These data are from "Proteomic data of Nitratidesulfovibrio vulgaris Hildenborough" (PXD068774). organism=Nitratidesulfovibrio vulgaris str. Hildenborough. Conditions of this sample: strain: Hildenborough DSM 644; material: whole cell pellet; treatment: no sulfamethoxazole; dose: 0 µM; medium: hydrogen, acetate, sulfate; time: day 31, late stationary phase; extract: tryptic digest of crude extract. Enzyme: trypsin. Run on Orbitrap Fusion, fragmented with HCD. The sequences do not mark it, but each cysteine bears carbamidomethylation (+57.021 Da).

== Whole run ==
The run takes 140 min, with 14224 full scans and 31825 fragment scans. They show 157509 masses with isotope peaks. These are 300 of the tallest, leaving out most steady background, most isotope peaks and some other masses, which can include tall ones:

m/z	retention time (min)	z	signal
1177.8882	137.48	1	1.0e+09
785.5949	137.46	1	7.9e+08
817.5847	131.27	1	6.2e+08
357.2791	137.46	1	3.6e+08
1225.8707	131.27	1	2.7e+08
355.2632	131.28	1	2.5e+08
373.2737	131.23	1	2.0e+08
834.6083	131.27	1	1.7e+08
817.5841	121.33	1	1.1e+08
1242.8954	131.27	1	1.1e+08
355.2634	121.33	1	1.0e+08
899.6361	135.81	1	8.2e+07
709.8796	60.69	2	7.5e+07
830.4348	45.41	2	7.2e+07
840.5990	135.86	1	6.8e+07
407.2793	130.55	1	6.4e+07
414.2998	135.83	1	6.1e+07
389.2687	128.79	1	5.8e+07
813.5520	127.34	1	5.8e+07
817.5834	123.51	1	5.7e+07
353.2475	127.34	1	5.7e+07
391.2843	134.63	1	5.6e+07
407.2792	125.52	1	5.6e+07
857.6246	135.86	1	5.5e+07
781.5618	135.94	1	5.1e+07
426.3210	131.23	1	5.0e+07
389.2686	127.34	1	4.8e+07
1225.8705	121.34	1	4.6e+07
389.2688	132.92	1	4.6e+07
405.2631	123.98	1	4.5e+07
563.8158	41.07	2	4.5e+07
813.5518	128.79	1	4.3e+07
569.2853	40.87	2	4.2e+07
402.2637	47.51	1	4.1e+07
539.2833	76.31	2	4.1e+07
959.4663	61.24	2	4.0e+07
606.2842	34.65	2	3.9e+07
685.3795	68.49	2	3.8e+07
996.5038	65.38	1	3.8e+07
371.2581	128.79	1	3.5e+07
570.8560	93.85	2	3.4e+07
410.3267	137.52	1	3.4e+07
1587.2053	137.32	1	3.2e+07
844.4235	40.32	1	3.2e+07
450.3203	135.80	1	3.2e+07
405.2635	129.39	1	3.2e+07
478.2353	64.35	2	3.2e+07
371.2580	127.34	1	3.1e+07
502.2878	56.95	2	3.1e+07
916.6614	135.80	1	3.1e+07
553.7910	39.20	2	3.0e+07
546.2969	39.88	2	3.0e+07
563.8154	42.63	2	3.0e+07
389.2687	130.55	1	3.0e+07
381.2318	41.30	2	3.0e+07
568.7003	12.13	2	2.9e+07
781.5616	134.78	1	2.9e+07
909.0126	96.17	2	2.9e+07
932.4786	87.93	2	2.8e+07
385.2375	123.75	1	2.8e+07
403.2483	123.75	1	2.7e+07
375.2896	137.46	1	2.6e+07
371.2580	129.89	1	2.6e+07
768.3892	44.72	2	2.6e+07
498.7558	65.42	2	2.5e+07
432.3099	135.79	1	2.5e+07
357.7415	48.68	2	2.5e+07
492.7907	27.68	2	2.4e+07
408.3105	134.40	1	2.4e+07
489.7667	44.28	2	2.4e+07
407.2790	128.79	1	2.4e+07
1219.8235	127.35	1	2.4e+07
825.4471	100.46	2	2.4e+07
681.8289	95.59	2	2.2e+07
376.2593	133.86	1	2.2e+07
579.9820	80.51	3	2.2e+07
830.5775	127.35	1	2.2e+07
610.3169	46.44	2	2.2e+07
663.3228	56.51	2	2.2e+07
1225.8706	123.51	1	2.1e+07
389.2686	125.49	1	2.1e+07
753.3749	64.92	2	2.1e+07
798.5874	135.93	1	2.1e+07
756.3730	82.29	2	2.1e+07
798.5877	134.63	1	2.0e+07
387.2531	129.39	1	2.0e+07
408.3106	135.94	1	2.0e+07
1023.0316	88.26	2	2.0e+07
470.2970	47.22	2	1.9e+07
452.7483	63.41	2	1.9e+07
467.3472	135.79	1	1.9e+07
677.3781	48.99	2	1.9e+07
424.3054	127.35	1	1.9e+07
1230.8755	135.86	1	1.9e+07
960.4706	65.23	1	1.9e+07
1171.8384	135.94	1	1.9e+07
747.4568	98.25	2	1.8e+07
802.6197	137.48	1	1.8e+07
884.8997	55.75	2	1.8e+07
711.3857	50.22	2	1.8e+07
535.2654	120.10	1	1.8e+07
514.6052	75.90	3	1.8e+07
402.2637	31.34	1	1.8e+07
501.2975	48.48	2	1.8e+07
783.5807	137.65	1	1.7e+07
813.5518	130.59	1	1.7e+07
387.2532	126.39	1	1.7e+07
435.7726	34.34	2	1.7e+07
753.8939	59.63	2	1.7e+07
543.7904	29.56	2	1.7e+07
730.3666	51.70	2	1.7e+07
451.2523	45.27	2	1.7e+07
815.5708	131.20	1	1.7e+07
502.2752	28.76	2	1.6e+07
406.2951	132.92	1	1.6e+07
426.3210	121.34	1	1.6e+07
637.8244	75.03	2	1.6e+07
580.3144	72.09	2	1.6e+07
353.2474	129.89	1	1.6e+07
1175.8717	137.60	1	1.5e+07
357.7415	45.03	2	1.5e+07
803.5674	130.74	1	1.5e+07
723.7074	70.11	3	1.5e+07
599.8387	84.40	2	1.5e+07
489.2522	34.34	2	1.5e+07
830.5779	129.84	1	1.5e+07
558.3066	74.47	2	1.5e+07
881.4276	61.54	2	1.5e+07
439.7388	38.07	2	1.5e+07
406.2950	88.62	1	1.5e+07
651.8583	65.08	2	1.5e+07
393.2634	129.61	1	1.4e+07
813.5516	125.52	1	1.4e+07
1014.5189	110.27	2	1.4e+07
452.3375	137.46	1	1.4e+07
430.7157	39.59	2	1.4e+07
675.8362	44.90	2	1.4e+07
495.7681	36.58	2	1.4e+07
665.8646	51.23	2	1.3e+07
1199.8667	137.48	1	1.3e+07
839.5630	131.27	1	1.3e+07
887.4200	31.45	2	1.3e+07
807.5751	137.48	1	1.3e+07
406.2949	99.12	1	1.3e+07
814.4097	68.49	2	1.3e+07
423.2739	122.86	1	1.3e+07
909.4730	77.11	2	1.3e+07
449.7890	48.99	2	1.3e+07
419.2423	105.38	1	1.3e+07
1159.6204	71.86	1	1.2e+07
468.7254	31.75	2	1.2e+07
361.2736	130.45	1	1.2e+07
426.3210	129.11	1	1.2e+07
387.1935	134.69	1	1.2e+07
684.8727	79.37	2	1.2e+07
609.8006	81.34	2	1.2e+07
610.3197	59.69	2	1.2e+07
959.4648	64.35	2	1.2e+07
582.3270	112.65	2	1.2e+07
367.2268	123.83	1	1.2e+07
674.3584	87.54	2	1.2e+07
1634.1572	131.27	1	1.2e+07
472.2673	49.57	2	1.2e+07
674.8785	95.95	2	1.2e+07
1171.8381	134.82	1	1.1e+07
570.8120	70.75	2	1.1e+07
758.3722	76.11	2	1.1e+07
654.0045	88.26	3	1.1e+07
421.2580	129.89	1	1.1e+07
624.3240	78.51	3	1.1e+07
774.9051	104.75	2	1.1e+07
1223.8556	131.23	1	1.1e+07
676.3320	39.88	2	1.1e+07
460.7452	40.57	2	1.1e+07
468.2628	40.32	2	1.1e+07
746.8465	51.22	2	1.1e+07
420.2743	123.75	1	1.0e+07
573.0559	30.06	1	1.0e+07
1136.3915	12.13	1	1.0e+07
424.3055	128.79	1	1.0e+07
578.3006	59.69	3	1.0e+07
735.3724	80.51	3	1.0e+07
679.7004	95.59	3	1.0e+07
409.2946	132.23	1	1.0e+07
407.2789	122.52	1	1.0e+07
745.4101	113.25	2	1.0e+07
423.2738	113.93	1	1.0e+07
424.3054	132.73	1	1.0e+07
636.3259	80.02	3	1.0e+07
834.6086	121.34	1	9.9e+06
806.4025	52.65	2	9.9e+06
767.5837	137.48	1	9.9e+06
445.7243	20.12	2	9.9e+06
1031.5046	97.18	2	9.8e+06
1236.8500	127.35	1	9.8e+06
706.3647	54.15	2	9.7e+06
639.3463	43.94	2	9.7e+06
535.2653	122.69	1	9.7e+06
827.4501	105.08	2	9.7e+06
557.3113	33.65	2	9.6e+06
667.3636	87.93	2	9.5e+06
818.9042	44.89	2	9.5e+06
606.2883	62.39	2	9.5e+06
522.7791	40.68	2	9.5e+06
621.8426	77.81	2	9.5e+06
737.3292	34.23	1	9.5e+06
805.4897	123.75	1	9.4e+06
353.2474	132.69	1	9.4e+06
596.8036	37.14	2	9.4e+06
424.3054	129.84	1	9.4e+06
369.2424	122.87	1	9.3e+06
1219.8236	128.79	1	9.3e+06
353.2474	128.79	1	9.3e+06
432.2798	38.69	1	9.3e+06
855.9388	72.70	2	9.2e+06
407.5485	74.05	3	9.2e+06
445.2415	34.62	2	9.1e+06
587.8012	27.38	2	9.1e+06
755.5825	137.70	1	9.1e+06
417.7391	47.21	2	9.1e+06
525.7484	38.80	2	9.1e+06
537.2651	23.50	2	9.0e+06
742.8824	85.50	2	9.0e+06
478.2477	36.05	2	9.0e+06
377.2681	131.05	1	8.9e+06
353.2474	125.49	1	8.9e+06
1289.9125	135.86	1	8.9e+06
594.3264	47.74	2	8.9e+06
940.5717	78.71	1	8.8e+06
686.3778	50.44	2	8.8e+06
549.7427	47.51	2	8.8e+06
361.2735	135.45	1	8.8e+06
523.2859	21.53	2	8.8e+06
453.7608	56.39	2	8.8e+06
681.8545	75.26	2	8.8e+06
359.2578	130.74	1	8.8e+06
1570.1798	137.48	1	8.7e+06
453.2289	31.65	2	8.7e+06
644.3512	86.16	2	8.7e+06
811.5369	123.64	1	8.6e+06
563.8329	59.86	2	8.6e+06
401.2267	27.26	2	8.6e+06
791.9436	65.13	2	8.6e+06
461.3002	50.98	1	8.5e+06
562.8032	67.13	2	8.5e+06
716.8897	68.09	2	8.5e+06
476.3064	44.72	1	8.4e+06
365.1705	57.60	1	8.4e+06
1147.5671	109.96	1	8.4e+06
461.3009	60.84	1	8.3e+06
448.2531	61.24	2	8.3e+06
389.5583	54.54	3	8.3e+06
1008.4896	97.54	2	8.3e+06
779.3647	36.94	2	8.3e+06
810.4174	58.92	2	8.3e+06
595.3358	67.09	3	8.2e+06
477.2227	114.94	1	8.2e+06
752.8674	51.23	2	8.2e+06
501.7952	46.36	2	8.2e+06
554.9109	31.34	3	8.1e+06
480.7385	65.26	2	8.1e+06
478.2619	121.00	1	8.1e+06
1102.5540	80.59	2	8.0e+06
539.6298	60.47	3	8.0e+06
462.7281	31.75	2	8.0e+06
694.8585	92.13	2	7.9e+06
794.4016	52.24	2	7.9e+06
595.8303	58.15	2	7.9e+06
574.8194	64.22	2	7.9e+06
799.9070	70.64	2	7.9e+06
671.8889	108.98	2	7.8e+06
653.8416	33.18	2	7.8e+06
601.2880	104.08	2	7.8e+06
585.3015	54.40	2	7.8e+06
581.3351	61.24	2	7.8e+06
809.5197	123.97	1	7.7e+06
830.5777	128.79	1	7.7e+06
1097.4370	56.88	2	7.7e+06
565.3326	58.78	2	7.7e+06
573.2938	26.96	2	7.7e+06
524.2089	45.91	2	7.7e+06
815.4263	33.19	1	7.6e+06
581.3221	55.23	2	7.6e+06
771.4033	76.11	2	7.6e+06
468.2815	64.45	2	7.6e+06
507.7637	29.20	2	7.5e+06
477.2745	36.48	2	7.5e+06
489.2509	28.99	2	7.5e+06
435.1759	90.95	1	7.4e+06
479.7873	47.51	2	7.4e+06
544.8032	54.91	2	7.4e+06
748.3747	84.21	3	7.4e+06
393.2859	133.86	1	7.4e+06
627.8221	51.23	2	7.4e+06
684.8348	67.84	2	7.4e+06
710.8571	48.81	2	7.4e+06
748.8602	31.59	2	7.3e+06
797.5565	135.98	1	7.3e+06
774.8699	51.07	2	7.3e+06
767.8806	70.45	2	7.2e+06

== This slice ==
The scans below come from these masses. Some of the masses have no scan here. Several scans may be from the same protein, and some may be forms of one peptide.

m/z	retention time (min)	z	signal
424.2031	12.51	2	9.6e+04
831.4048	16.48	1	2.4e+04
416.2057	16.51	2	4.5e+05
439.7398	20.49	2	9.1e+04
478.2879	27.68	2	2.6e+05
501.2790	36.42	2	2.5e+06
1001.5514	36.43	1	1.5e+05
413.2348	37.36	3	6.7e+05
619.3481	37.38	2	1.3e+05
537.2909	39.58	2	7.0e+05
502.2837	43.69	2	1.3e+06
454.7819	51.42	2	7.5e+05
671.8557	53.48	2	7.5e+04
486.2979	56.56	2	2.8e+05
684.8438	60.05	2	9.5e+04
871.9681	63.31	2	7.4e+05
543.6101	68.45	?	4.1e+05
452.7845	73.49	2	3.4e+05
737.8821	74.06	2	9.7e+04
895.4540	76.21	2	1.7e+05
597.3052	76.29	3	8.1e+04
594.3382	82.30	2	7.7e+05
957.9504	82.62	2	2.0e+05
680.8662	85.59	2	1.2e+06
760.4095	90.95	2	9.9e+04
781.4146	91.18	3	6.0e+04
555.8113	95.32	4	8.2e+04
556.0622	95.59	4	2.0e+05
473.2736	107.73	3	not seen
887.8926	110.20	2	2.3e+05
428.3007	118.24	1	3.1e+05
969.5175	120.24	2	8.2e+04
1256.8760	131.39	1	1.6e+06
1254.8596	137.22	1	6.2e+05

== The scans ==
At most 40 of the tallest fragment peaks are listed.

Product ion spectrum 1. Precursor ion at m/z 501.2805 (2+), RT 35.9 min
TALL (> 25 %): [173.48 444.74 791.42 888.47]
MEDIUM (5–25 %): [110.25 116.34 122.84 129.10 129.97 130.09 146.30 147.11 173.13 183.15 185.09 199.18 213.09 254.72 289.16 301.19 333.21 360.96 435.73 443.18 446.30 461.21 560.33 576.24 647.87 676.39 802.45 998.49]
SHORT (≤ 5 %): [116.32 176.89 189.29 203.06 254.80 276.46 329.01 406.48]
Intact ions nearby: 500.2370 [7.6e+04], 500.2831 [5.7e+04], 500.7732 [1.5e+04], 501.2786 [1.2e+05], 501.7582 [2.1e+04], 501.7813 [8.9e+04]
Potential peptides:
1) LPDTELSVK, 99%
Peak annotations: y_1-H2O+ at 129.10, y_1-NH3+ at 130.09, y_1+ at 147.11, a_2+ at 183.15, int. PD-CO at 185.09, int. PD at 213.09, y_3+ at 333.21, y_8-H2O++ at 435.73, int. PDTE at 443.18, y_8++ at 444.74, y_4+ at 446.30, y_6+ at 676.39, y_7+ at 791.42, y_8+ at 888.47

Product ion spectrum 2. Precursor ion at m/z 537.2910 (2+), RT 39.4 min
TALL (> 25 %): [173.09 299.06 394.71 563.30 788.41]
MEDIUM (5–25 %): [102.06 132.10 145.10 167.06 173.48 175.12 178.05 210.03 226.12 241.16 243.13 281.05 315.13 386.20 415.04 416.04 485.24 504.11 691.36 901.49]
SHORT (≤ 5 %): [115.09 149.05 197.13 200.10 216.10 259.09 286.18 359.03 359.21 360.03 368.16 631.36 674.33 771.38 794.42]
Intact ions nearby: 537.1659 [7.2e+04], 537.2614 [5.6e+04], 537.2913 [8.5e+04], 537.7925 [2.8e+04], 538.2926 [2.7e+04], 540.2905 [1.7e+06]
Potential peptides:
1) TALPQGFSPR, 99%
Peak annotations: a_2+ at 145.10, b_2+ at 173.09, y_1+ at 175.12, int. PQ at 226.12, b_3+ at 286.18, y_3+ at 359.21, y_7-NH3++ at 386.20, y_7++ at 394.71, y_5+ at 563.30, y_6-NH3+ at 674.33, y_6+ at 691.36, y_7-NH3+ at 771.38, y_7+ at 788.41, y_8+ at 901.49

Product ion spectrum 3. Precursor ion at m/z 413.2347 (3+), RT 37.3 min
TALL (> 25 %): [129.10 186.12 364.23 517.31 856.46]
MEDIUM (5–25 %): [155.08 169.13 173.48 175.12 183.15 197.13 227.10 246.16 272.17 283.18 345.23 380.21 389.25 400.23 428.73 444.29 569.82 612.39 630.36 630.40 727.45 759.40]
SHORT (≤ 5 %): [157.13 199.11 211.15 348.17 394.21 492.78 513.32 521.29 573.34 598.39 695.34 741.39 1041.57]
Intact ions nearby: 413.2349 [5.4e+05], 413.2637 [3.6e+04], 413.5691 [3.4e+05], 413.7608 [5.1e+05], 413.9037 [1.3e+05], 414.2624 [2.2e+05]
Potential peptides:
1) VPGKPEGEVVAR, 99%
Peak annotations: int. PG at 155.08, a_2+ at 169.13, y_1+ at 175.12, int. GK at 186.12, b_2+ at 197.13, int. PE-CO at 199.11, int. PE at 227.10, y_2+ at 246.16, int. PGK at 283.18, y_3+ at 345.23, y_11+++ at 380.21, y_8++ at 428.73, y_4+ at 444.29, y_9++ at 492.78, y_10++ at 521.29, y_11++ at 569.82, y_5+ at 573.34, y_6+ at 630.36, y_7-H2O+ at 741.39, y_7+ at 759.40, y_8+ at 856.46, y_10+ at 1041.57

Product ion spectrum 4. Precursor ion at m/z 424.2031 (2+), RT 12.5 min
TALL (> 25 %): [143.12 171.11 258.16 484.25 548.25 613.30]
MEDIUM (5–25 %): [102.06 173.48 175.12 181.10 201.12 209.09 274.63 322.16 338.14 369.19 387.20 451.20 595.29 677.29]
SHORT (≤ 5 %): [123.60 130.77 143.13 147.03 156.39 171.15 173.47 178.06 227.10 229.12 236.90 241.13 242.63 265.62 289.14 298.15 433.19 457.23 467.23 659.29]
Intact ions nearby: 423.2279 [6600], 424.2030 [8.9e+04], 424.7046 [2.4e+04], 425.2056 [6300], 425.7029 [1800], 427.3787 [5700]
Potential peptides:
1) AVEPEM(+15.99)R, 99%
Peak annotations: E immonium at 102.06, a_2+ at 143.12, b_2+ at 171.11, y_1+ at 175.12, int. VE-CO at 201.12, int. EP-H2O at 209.09, int. EP at 227.10, int. VE at 229.12, y_4-CH4SO++ at 242.63, y_2-CH4SO+ at 258.16, y_4-H2O++ at 265.62, y_4++ at 274.63, y_2+ at 322.16, y_3-CH4SO+ at 387.20, y_3-H2O+ at 433.19, y_3+ at 451.20, y_4-CH4SO+ at 484.25, y_4+ at 548.25, y_5-CH4SO+ at 613.30, y_5-H2O+ at 659.29, y_5+ at 677.29

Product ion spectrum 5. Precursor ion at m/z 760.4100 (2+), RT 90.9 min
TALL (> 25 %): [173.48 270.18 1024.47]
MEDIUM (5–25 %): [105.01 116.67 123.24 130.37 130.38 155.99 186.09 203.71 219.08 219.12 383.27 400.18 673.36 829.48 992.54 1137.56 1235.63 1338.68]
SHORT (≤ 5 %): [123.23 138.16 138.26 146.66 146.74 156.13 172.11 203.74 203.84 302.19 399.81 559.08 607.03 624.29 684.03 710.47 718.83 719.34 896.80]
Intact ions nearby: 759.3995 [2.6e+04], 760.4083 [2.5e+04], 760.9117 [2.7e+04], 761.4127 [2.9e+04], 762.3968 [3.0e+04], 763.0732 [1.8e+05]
Potential peptides:
1) GLVLIGTFAGAESER, 90%
Peak annotations: b_3+ at 270.18, b_4+ at 383.27, y_7+ at 719.34, y_10+ at 1024.47, y_11+ at 1137.56

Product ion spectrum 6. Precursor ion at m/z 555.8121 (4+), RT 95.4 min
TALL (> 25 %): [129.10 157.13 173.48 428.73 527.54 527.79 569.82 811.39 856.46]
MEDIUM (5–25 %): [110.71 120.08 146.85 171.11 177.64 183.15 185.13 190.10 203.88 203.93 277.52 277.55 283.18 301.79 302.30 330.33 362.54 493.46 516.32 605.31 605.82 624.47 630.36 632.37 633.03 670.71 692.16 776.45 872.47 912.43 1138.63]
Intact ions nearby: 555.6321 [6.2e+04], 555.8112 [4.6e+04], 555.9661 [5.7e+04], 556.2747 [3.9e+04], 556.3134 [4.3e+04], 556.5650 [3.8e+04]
Relative to scan 3, the neutral mass is about 982.54 Da heavier. Recurring here: scan 3's y_6+, y_8+, y_8++ and y_11++.
Potential peptides:
1) LPDTELSVKVPGKPEGEVVAR, 90%
Peak annotations: a_2+ at 183.15, int. PGK at 283.18, y_8++ at 428.73, y_20++++ at 527.54, y_20++++ iso1 at 527.79, y_11++ at 569.82, y_6+ at 630.36, y_19+++ at 670.71, y_15++ at 776.45, y_8+ at 856.46, y_11+ at 1138.63

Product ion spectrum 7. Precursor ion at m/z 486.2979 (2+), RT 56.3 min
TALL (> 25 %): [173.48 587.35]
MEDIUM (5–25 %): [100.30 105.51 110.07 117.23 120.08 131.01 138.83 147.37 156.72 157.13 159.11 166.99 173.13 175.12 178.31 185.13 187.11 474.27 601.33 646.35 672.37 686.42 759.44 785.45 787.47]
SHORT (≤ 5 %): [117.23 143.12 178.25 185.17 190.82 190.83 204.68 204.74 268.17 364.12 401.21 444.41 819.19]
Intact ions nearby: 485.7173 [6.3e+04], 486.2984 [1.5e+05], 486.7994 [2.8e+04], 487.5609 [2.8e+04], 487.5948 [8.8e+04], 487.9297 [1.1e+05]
Potential peptides:
1) LATVLELGR, 99%
Peak annotations: a_2+ at 157.13, y_1+ at 175.12, b_2+ at 185.13, b_3-H2O+ at 268.17, y_4+ at 474.27, y_5+ at 587.35, y_6+ at 686.42, y_7+ at 787.47

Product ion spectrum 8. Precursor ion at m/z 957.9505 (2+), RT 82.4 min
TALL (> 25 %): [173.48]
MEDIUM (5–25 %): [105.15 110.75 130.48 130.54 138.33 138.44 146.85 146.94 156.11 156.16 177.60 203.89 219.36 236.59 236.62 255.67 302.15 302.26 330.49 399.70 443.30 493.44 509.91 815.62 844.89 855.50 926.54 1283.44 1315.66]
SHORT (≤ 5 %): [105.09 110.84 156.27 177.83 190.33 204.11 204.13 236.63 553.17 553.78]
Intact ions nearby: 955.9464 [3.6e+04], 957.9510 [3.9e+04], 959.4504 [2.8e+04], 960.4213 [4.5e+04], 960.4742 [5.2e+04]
Potential peptides:
1) NLPDCMEEAPLEEVIR, 60%
Peak annotations: y_7+ at 855.50, y_8+ at 926.54, y_11+ at 1315.66

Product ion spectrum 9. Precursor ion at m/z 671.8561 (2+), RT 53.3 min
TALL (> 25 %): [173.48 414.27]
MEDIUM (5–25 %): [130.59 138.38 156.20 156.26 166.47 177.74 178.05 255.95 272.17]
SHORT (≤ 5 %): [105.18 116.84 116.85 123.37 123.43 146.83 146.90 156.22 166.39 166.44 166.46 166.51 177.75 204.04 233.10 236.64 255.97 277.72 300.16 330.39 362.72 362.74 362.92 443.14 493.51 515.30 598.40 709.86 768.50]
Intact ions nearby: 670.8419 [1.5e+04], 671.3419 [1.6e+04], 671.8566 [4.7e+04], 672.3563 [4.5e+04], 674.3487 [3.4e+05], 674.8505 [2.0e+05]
Potential peptides:
1) EMANEGLAIPAVK, 90%
Peak annotations: a_2+ at 233.10, y_4+ at 414.27, y_6+ at 598.40, y_8+ at 768.50

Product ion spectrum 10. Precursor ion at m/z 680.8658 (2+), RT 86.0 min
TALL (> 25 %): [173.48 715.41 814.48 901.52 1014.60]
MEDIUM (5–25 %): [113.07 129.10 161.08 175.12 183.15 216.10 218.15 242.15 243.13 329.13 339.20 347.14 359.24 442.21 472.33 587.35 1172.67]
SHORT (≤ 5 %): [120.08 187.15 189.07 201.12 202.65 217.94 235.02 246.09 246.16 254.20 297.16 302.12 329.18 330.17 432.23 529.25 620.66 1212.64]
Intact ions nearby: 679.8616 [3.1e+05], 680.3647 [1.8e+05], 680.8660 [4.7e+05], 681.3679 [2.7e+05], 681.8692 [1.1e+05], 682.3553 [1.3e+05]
Potential peptides:
1) GMGTLSVQDILAR, 99%
Peak annotations: a_2+ at 161.08, y_1+ at 175.12, b_2+ at 189.07, int. LS at 201.12, b_3+ at 246.09, y_2+ at 246.16, b_4-H2O+ at 329.13, b_4+ at 347.14, y_3+ at 359.24, b_5-H2O+ at 442.21, y_4+ at 472.33, b_6-H2O+ at 529.25, y_5+ at 587.35, y_6+ at 715.41, y_7+ at 814.48, y_8+ at 901.52, y_9+ at 1014.60, y_11+ at 1172.67

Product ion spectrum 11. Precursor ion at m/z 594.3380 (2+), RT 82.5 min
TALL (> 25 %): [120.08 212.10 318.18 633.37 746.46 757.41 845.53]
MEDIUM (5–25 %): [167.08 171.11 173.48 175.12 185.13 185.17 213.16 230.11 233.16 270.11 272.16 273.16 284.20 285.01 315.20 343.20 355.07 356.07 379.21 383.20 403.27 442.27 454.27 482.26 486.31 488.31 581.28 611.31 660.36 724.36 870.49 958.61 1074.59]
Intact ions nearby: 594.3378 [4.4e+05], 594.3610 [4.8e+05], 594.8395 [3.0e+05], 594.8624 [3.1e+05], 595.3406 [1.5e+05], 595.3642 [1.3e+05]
Potential peptides:
1) LGFLPGDLVEK, 99%
Peak annotations: F immonium at 120.08, b_2+ at 171.11, int. PGD at 270.11, b_3+ at 318.18, y_7++ at 379.21, int. LPGD at 383.20, int. PGDLV at 482.26, y_4+ at 488.31, int. PGDLVE at 611.31, y_6+ at 660.36, y_7+ at 757.41, y_8+ at 870.49, y_10+ at 1074.59
Probable co-eluting peptide: ASALVIFPTIR, 2+, precursor 594.36. Ions: y_1+ at 175.12, b_3+ at 230.11, b_4+ at 343.20, b_5+ at 442.27, y_4+ at 486.31, y_5+ at 633.37, y_6+ at 746.46, y_7+ at 845.53, y_8+ at 958.61

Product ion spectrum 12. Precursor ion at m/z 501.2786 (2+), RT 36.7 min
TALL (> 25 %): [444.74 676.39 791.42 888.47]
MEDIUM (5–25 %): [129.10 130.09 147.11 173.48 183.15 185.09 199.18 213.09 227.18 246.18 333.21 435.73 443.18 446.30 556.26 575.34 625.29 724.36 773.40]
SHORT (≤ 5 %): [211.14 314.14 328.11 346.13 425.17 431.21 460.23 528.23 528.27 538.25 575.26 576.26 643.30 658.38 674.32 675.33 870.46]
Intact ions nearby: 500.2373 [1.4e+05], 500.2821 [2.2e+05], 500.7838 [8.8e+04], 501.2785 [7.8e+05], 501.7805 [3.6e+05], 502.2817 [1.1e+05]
Same precursor as scan 1. Shared peaks include that scan's y_1+, y_3+, y_4+, y_6+, y_7+, y_8+ and y_8++.
Potential peptides:
1) LPDTELSVK, 99%
Peak annotations: y_1-H2O+ at 129.10, y_1-NH3+ at 130.09, y_1+ at 147.11, a_2+ at 183.15, int. PD-CO at 185.09, b_2+ at 211.14, int. PD at 213.09, y_2+ at 246.18, int. PDT at 314.14, int. DTE-H2O at 328.11, y_3+ at 333.21, int. DTE at 346.13, int. TELS at 431.21, y_8-H2O++ at 435.73, int. PDTE at 443.18, y_8++ at 444.74, y_4+ at 446.30, a_5+ at 528.27, b_5-H2O+ at 538.25, b_5+ at 556.26, y_5+ at 575.34, int. PDTELS at 643.30, y_6-H2O+ at 658.38, y_6+ at 676.39, y_7+ at 791.42, y_8-H2O+ at 870.46, y_8+ at 888.47

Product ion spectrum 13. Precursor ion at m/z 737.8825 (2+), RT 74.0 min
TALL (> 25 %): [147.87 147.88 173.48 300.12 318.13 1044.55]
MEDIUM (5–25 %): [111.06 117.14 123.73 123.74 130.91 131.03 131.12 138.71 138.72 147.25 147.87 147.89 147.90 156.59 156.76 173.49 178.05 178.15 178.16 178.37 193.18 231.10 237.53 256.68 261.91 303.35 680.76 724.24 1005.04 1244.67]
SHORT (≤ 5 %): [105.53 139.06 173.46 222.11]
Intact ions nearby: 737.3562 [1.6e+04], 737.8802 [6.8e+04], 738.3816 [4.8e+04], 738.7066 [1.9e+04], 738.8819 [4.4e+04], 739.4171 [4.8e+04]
Potential peptides:
1) TESLPNTMLEAIR, 90%
Peak annotations: b_2+ at 231.10, b_3-H2O+ at 300.12, b_3+ at 318.13, y_9+ at 1044.55, y_11+ at 1244.67

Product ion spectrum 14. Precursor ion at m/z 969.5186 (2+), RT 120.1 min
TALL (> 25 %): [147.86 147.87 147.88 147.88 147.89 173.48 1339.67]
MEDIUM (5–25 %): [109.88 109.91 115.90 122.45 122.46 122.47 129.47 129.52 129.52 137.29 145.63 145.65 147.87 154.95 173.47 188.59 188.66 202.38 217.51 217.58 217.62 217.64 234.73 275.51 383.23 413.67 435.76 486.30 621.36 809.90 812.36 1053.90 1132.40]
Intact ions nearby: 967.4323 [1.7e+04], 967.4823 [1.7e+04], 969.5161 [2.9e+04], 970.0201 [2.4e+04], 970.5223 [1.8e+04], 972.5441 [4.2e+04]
Potential peptides:
1) TTAVLLPMAMLCLAGFTK, 45%
Peak annotations: b_5+ at 486.30, y_12+ at 1339.67

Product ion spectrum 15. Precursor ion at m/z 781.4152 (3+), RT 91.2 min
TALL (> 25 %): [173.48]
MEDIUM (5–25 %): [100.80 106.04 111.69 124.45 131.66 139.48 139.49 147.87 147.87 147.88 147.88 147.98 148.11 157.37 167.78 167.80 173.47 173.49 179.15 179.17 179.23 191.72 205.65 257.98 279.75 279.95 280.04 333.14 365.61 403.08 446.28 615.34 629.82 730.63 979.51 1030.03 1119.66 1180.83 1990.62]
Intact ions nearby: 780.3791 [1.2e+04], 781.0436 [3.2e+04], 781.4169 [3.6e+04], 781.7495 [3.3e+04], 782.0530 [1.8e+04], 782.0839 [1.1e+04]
Potential peptides:
1) AVITGDVTQIDLPTSGRGDALSR, 60%
Peak annotations: y_4+ at 446.28, y_12++ at 615.34, y_19++ at 979.51, y_20++ at 1030.03

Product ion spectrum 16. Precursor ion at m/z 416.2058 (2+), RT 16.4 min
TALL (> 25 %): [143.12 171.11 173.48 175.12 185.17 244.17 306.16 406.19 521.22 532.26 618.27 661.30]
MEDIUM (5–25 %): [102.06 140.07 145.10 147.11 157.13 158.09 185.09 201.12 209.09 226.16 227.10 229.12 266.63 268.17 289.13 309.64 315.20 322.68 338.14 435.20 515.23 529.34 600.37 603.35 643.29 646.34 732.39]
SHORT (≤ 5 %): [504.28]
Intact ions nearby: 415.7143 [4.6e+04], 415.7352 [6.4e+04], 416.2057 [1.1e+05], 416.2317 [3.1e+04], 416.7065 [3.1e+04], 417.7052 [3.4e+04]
Relative to scan 4, the neutral mass is about 15.99 Da lighter. Shared peaks include that scan's b_2+ and y_1+. Moved by the same mass, divided by the ion's charge: that scan's y_2+ to 306.16, y_3+ to 435.20, y_4+ to 532.26, y_4++ to 266.63, y_5+ to 661.30.
Potential peptides:
1) AVEPEMR, 99%
Peak annotations: E immonium at 102.06, a_2+ at 143.12, y_1-NH3+ at 158.09, b_2+ at 171.11, y_1+ at 175.12, int. VE-CO at 201.12, int. EP-H2O at 209.09, int. EP at 227.10, int. VE at 229.12, y_4++ at 266.63, y_2-NH3+ at 289.13, y_2+ at 306.16, y_3+ at 435.20, y_4-NH3+ at 515.23, y_4+ at 532.26, y_5-H2O+ at 643.29, y_5+ at 661.30

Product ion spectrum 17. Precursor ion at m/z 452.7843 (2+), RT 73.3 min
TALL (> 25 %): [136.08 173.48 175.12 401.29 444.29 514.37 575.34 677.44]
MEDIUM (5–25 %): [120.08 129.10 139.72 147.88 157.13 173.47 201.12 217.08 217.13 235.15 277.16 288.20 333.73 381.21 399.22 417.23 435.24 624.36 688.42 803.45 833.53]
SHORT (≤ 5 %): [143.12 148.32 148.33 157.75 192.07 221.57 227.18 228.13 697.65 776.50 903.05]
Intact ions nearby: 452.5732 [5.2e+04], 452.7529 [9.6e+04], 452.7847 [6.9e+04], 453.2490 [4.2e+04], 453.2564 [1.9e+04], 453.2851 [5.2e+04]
Potential peptides:
1) AGVYLILR, 99%
Peak annotations: Y immonium at 136.08, y_1+ at 175.12, int. LI at 227.18, b_3+ at 228.13, int. YL at 277.16, y_2+ at 288.20, y_3+ at 401.29, y_4+ at 514.37, y_5+ at 677.44, y_6+ at 776.50, y_7+ at 833.53

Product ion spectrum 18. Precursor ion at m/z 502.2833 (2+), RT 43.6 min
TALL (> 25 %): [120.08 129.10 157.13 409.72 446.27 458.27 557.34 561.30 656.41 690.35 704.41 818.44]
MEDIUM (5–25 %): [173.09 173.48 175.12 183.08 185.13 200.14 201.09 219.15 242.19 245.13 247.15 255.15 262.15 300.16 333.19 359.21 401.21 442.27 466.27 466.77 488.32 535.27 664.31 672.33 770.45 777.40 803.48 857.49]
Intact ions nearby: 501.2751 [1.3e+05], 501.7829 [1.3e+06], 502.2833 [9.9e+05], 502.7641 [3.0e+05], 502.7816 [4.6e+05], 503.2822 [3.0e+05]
Potential peptides:
1) EAVFVVSPR, 98%
Peak annotations: F immonium at 120.08, a_2+ at 173.09, y_1+ at 175.12, b_2-H2O+ at 183.08, b_2+ at 201.09, y_2-NH3+ at 255.15, b_3+ at 300.16, y_3+ at 359.21, y_4+ at 458.27, y_5+ at 557.34, y_6+ at 704.41, y_7+ at 803.48, y_8-NH3+ at 857.49
Probable co-eluting peptide: ALKEDLASR, 2+, precursor 501.78. Ions: b_2+ at 185.13, y_2+ at 262.15, y_3+ at 333.19, b_4+ at 442.27, y_4+ at 446.27, y_5+ at 561.30, y_6+ at 690.35, y_7+ at 818.44

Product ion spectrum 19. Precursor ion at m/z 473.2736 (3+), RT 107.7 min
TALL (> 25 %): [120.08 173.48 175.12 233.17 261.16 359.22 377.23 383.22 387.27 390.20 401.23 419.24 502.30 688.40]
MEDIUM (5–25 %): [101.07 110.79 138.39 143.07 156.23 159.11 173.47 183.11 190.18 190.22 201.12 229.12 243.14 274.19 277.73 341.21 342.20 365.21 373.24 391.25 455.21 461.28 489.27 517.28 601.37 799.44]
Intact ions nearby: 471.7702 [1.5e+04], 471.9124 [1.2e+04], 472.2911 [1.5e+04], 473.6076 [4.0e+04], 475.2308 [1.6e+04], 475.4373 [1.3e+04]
Potential peptides:
1) FLEVLQSVDLVR, 99%
Peak annotations: Q immonium at 101.07, F immonium at 120.08, y_1+ at 175.12, int. EV-CO at 201.12, int. EV at 229.12, a_2+ at 233.17, int. LE at 243.14, b_2+ at 261.16, y_2+ at 274.19, int. LEV at 342.20, y_3+ at 387.27, b_3+ at 390.20, a_4+ at 461.28, b_4+ at 489.27, y_4+ at 502.30, y_5+ at 601.37, y_6+ at 688.40, b_7-H2O+ at 799.44

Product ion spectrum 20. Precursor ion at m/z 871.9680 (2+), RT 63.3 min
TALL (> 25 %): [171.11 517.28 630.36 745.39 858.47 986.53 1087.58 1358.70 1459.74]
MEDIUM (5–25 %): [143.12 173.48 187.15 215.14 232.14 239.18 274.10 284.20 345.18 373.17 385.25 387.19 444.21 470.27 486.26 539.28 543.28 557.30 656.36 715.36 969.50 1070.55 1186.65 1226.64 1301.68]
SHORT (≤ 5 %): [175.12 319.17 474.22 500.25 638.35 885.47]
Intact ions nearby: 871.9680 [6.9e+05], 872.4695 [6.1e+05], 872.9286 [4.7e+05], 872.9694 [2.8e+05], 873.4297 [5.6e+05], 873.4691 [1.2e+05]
Potential peptides:
1) AVITGDVTQIDLPTSGR, 99%
Peak annotations: a_2+ at 143.12, b_2+ at 171.11, y_1+ at 175.12, int. IT-CO at 187.15, int. IT at 215.14, y_2+ at 232.14, int. TGD at 274.10, b_3+ at 284.20, y_3+ at 319.17, int. TGDV at 373.17, b_4+ at 385.25, int. ITGD at 387.19, int. DVTQ at 444.21, y_5-NH3+ at 500.25, y_5+ at 517.28, b_6-H2O+ at 539.28, b_6+ at 557.30, y_6+ at 630.36, b_7-H2O+ at 638.35, b_7+ at 656.36, y_7+ at 745.39, y_8+ at 858.47, b_9+ at 885.47, y_9-NH3+ at 969.50, y_9+ at 986.53, y_10-NH3+ at 1070.55, y_10+ at 1087.58, y_11+ at 1186.65, y_12+ at 1301.68, y_13+ at 1358.70, y_14+ at 1459.74

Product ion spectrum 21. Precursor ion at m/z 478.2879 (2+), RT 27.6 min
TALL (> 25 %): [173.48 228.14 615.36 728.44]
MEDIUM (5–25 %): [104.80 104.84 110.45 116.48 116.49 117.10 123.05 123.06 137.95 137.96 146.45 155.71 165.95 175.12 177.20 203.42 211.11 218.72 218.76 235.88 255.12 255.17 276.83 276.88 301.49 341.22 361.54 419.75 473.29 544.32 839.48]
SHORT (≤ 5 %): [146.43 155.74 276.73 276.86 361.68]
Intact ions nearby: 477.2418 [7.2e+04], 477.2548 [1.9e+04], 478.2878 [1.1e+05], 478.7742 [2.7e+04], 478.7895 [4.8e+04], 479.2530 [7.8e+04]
Potential peptides:
1) VQIAAQAVR, 99%
Peak annotations: y_1+ at 175.12, b_2-NH3+ at 211.11, b_2+ at 228.14, b_3+ at 341.22, y_4+ at 473.29, y_5+ at 544.32, y_6+ at 615.36, y_7+ at 728.44, y_8-NH3+ at 839.48

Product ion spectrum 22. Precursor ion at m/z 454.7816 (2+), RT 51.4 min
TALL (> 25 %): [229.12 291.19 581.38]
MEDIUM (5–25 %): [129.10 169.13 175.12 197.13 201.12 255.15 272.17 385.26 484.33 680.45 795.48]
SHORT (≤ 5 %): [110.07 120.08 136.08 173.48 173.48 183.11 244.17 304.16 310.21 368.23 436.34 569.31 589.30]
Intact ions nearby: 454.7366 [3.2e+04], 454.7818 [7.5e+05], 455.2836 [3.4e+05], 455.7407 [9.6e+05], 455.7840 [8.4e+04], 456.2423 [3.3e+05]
Potential peptides:
1) LDVPVIPR, 99%
Peak annotations: int. VP-CO at 169.13, y_1+ at 175.12, int. VP at 197.13, a_2+ at 201.12, b_2+ at 229.12, y_2-NH3+ at 255.15, y_2+ at 272.17, y_5++ at 291.19, int. PVI at 310.21, y_3-NH3+ at 368.23, y_3+ at 385.26, y_4+ at 484.33, y_5+ at 581.38, y_6+ at 680.45, y_7+ at 795.48

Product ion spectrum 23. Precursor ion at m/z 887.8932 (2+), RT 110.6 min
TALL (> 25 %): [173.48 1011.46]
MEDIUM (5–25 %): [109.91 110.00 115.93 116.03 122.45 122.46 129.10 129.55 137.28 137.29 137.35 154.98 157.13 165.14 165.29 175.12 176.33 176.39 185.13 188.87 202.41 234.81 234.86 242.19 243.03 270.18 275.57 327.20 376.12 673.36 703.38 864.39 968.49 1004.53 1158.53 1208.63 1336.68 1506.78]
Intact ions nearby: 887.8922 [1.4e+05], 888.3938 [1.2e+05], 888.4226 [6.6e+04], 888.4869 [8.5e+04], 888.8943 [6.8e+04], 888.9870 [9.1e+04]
Potential peptides: no confident match

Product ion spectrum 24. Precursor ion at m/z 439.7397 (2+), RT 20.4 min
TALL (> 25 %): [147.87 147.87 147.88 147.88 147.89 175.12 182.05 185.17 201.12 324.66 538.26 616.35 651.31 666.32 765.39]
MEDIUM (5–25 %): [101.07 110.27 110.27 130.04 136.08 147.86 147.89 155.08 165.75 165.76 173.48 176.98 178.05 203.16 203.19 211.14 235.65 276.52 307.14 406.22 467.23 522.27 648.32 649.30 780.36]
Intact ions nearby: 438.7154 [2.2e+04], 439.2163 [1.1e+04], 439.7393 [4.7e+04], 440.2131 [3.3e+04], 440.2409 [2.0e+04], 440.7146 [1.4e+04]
Potential peptides:
1) IVQAYER, 99%
Peak annotations: Q immonium at 101.07, Y immonium at 136.08, y_1+ at 175.12, a_2+ at 185.17, y_5-H2O++ at 324.66, y_3+ at 467.23, y_4+ at 538.26, y_5-H2O+ at 648.32, y_5-NH3+ at 649.30, y_5+ at 666.32, y_6+ at 765.39

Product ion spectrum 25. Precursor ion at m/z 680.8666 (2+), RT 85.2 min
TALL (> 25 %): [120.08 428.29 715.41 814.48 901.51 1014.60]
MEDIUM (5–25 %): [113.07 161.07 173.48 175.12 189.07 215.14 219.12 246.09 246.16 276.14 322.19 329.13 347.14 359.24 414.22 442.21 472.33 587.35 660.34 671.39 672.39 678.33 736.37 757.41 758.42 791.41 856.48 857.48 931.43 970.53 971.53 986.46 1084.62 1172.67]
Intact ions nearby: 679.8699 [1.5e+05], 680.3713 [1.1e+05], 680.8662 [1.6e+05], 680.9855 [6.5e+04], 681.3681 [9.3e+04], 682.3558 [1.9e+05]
The same precursor as scan 10. The peaks in common include scan 10's y_3+, y_4+, y_5+, y_6+, y_7+, y_8+, y_9+ and y_11+.
Potential peptides:
1) GMGTLSVQDILAR, 99%
Peak annotations: a_2+ at 161.07, y_1+ at 175.12, b_2+ at 189.07, int. TL at 215.14, b_3+ at 246.09, y_2+ at 246.16, b_4-H2O+ at 329.13, b_4+ at 347.14, y_3+ at 359.24, b_5-H2O+ at 442.21, y_4+ at 472.33, y_5+ at 587.35, y_6+ at 715.41, y_7+ at 814.48, y_8+ at 901.51, y_9+ at 1014.60, y_11+ at 1172.67
Probable co-eluting peptide: AGFLNVDVDPLAK, 2+, precursor 679.87. Ions: b_3+ at 276.14, y_4+ at 428.29, y_7+ at 757.41, y_8+ at 856.48, y_9+ at 970.53

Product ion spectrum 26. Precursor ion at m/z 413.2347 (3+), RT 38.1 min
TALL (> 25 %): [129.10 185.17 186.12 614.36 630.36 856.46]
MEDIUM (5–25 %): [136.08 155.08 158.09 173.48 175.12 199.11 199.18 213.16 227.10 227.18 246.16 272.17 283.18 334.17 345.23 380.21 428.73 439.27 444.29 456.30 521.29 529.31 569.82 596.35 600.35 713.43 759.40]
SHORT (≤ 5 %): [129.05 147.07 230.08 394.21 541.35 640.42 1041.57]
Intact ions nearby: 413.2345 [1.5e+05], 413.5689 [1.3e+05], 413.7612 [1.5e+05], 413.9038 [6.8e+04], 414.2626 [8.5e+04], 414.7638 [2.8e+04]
The same precursor as scan 3. Recurring here: scan 3's y_6+, y_7+, y_8+, y_8++, y_10+, y_10++, y_11++ and y_11+++.
Potential peptides:
1) VPGKPEGEVVAR, 99%
Peak annotations: int. PG at 155.08, y_1-NH3+ at 158.09, y_1+ at 175.12, int. GK at 186.12, int. PE-CO at 199.11, int. PE at 227.10, y_2+ at 246.16, int. PGK at 283.18, y_3+ at 345.23, y_11+++ at 380.21, y_8++ at 428.73, y_4+ at 444.29, y_10++ at 521.29, y_11++ at 569.82, y_6+ at 630.36, y_7+ at 759.40, y_8+ at 856.46, y_10+ at 1041.57

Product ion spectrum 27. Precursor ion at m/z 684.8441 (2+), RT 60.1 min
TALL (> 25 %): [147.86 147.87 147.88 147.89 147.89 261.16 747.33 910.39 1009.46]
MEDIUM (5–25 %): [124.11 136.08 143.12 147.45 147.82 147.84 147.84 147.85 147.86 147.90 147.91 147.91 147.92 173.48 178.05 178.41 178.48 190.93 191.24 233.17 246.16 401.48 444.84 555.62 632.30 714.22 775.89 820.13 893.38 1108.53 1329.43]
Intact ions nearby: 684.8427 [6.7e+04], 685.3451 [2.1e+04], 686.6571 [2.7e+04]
Potential peptides:
1) LFVVYN(+0.98)GVDDAR, 98%
Peak annotations: Y immonium at 136.08, a_2+ at 233.17, y_2+ at 246.16, b_2+ at 261.16, y_6+ at 632.30, y_7+ at 747.33, y_8+ at 910.39, y_9+ at 1009.46, y_10+ at 1108.53

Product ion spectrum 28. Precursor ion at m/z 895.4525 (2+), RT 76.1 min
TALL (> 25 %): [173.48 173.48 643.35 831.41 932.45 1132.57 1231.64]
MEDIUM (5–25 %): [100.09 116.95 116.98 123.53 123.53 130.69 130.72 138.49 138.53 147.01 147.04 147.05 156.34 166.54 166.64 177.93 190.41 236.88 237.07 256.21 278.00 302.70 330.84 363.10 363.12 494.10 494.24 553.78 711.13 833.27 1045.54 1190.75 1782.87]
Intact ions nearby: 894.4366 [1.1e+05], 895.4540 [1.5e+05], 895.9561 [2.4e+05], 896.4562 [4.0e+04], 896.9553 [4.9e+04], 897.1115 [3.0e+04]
Potential peptides:
1) LDASTAVSLTGMPELER, 90%
Peak annotations: y_5+ at 643.35, y_7+ at 831.41, y_8+ at 932.45, y_9+ at 1045.54, y_10+ at 1132.57, y_11+ at 1231.64

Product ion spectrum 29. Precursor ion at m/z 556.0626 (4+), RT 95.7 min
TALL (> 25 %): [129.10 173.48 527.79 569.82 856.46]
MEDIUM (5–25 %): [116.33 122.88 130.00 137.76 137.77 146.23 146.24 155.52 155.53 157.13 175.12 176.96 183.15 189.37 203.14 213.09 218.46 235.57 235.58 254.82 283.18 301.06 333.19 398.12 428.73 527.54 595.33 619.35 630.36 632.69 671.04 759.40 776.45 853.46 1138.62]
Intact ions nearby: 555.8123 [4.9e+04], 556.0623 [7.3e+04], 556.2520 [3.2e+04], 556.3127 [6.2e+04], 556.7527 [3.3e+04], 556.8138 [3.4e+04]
Potential peptides:
1) LPDTELSVKVPGKPEGEVVAR via the M+1 peak, 90%
Peak annotations: y_1+ at 175.12, a_2+ at 183.15, int. PGK at 283.18, y_8++ at 428.73, y_20++++ at 527.54, y_20++++ iso1 at 527.79, y_11++ at 569.82, y_12++ at 619.35, y_6+ at 630.36, y_7+ at 759.40, y_15++ at 776.45, y_8+ at 856.46, y_11+ at 1138.62

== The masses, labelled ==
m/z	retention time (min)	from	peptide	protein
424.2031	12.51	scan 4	AVEPEM(+15.99)R	Ech hydrogenase, subunit EchA, putative (Q72EY4)
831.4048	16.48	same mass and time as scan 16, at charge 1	AVEPEMR	Ech hydrogenase, subunit EchA, putative (Q72EY4)
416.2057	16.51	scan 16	AVEPEMR	Ech hydrogenase, subunit EchA, putative (Q72EY4)
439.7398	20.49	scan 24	IVQAYER	PhoH-like protein (Q72AV9)
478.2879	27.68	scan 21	VQIAAQAVR	deoD
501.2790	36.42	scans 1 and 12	LPDTELSVK	Ech hydrogenase, subunit EchE, putative (Q72EY8)
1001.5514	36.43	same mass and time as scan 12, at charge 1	LPDTELSVK	Ech hydrogenase, subunit EchE, putative (Q72EY8)
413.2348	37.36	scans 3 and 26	VPGKPEGEVVAR	Ech hydrogenase, subunit EchE, putative (Q72EY8)
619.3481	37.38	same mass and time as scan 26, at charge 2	VPGKPEGEVVAR	Ech hydrogenase, subunit EchE, putative (Q72EY8)
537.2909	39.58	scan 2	TALPQGFSPR	deoD
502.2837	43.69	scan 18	EAVFVVSPR	PhoH-like protein (Q72AV9)
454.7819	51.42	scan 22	LDVPVIPR	cysE
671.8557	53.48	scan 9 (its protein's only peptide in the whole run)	EMANEGLAIPAVK	Uncharacterized protein (Q72FS8) (rests on one peptide)
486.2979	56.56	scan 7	LATVLELGR	Hydrolase, alpha/beta fold family (Q72ED6)
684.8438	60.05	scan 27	LFVVYN(+0.98)GVDDAR	Glycosyl transferase, group 1 family protein (Q72D69)
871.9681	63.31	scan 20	AVITGDVTQIDLPTSGR	PhoH-like protein (Q72AV9)
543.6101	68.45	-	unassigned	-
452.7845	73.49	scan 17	AGVYLILR	Ech hydrogenase, subunit EchA, putative (Q72EY4)
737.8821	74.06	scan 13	TESLPNTMLEAIR	Glycosyl transferase, group 1 family protein (Q72D69)
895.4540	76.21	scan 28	LDASTAVSLTGMPELER	cysE
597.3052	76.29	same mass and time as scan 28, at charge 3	LDASTAVSLTGMPELER	cysE
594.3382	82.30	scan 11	LGFLPGDLVEK	PhoH-like protein (Q72AV9)
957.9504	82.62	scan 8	NLPDCMEEAPLEEVIR (uncertain)	deoD, if the peptide is right
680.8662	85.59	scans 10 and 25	GMGTLSVQDILAR	Ech hydrogenase, subunit EchA, putative (Q72EY4)
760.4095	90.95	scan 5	GLVLIGTFAGAESER	Hydrolase, alpha/beta fold family (Q72ED6)
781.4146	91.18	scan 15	AVITGDVTQIDLPTSGRGDALSR (uncertain)	PhoH-like protein (Q72AV9), if the peptide is right
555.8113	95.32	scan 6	LPDTELSVKVPGKPEGEVVAR	Ech hydrogenase, subunit EchE, putative (Q72EY8)
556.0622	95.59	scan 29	LPDTELSVKVPGKPEGEVVAR via the M+1 peak	Ech hydrogenase, subunit EchE, putative (Q72EY8)
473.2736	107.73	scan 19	FLEVLQSVDLVR	Ech hydrogenase, subunit EchE, putative (Q72EY8)
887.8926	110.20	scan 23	unassigned	-
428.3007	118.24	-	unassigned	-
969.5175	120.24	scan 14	TTAVLLPMAMLCLAGFTK (only a guess)	Ech hydrogenase, subunit EchA, putative (Q72EY4), if the peptide is right
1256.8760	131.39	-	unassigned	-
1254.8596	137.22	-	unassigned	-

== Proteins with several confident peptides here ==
- Scans 1, 3, 6, 12, 19, 26 and 29: 4 peptides of Ech hydrogenase, subunit EchE, putative (DVU_0430, Q72EY8). These scans cover residues 257-268 and 274-294 of its 358 residues.
- Scans 2 and 21: 2 peptides of Purine nucleoside phosphorylase (deoD, Q729W7). These scans cover residues 7-25 of its 274 residues. Scan 8 may belong here too.
- Scans 4, 10, 16, 17 and 25: 3 peptides of Ech hydrogenase, subunit EchA, putative (DVU_0434, Q72EY4). These scans cover residues 239-258 and 308-315 of its 648 residues. Scan 14 may belong here too.
- Scans 5 and 7: 2 peptides of Hydrolase, alpha/beta fold family (DVU_0642, Q72ED6). These scans cover residues 113-127 and 185-193 of its 270 residues.
- Scans 11, 18, 20 and 24: 4 peptides of PhoH-like protein (DVU_1881, Q72AV9). These scans cover residues 108-116, 182-192, 266-282 and 323-329 of its 338 residues. Scan 15 may belong here too.
- Scans 13 and 27: 2 peptides of Glycosyl transferase, group 1 family protein (DVU_1060, Q72D69). These scans cover residues 147-158 and 270-282 of its 367 residues.
- Scans 22 and 28: 2 peptides of Serine O-acetyltransferase (cysE, Q72EB6). These scans cover residues 4-20 and 177-184 of its 323 residues.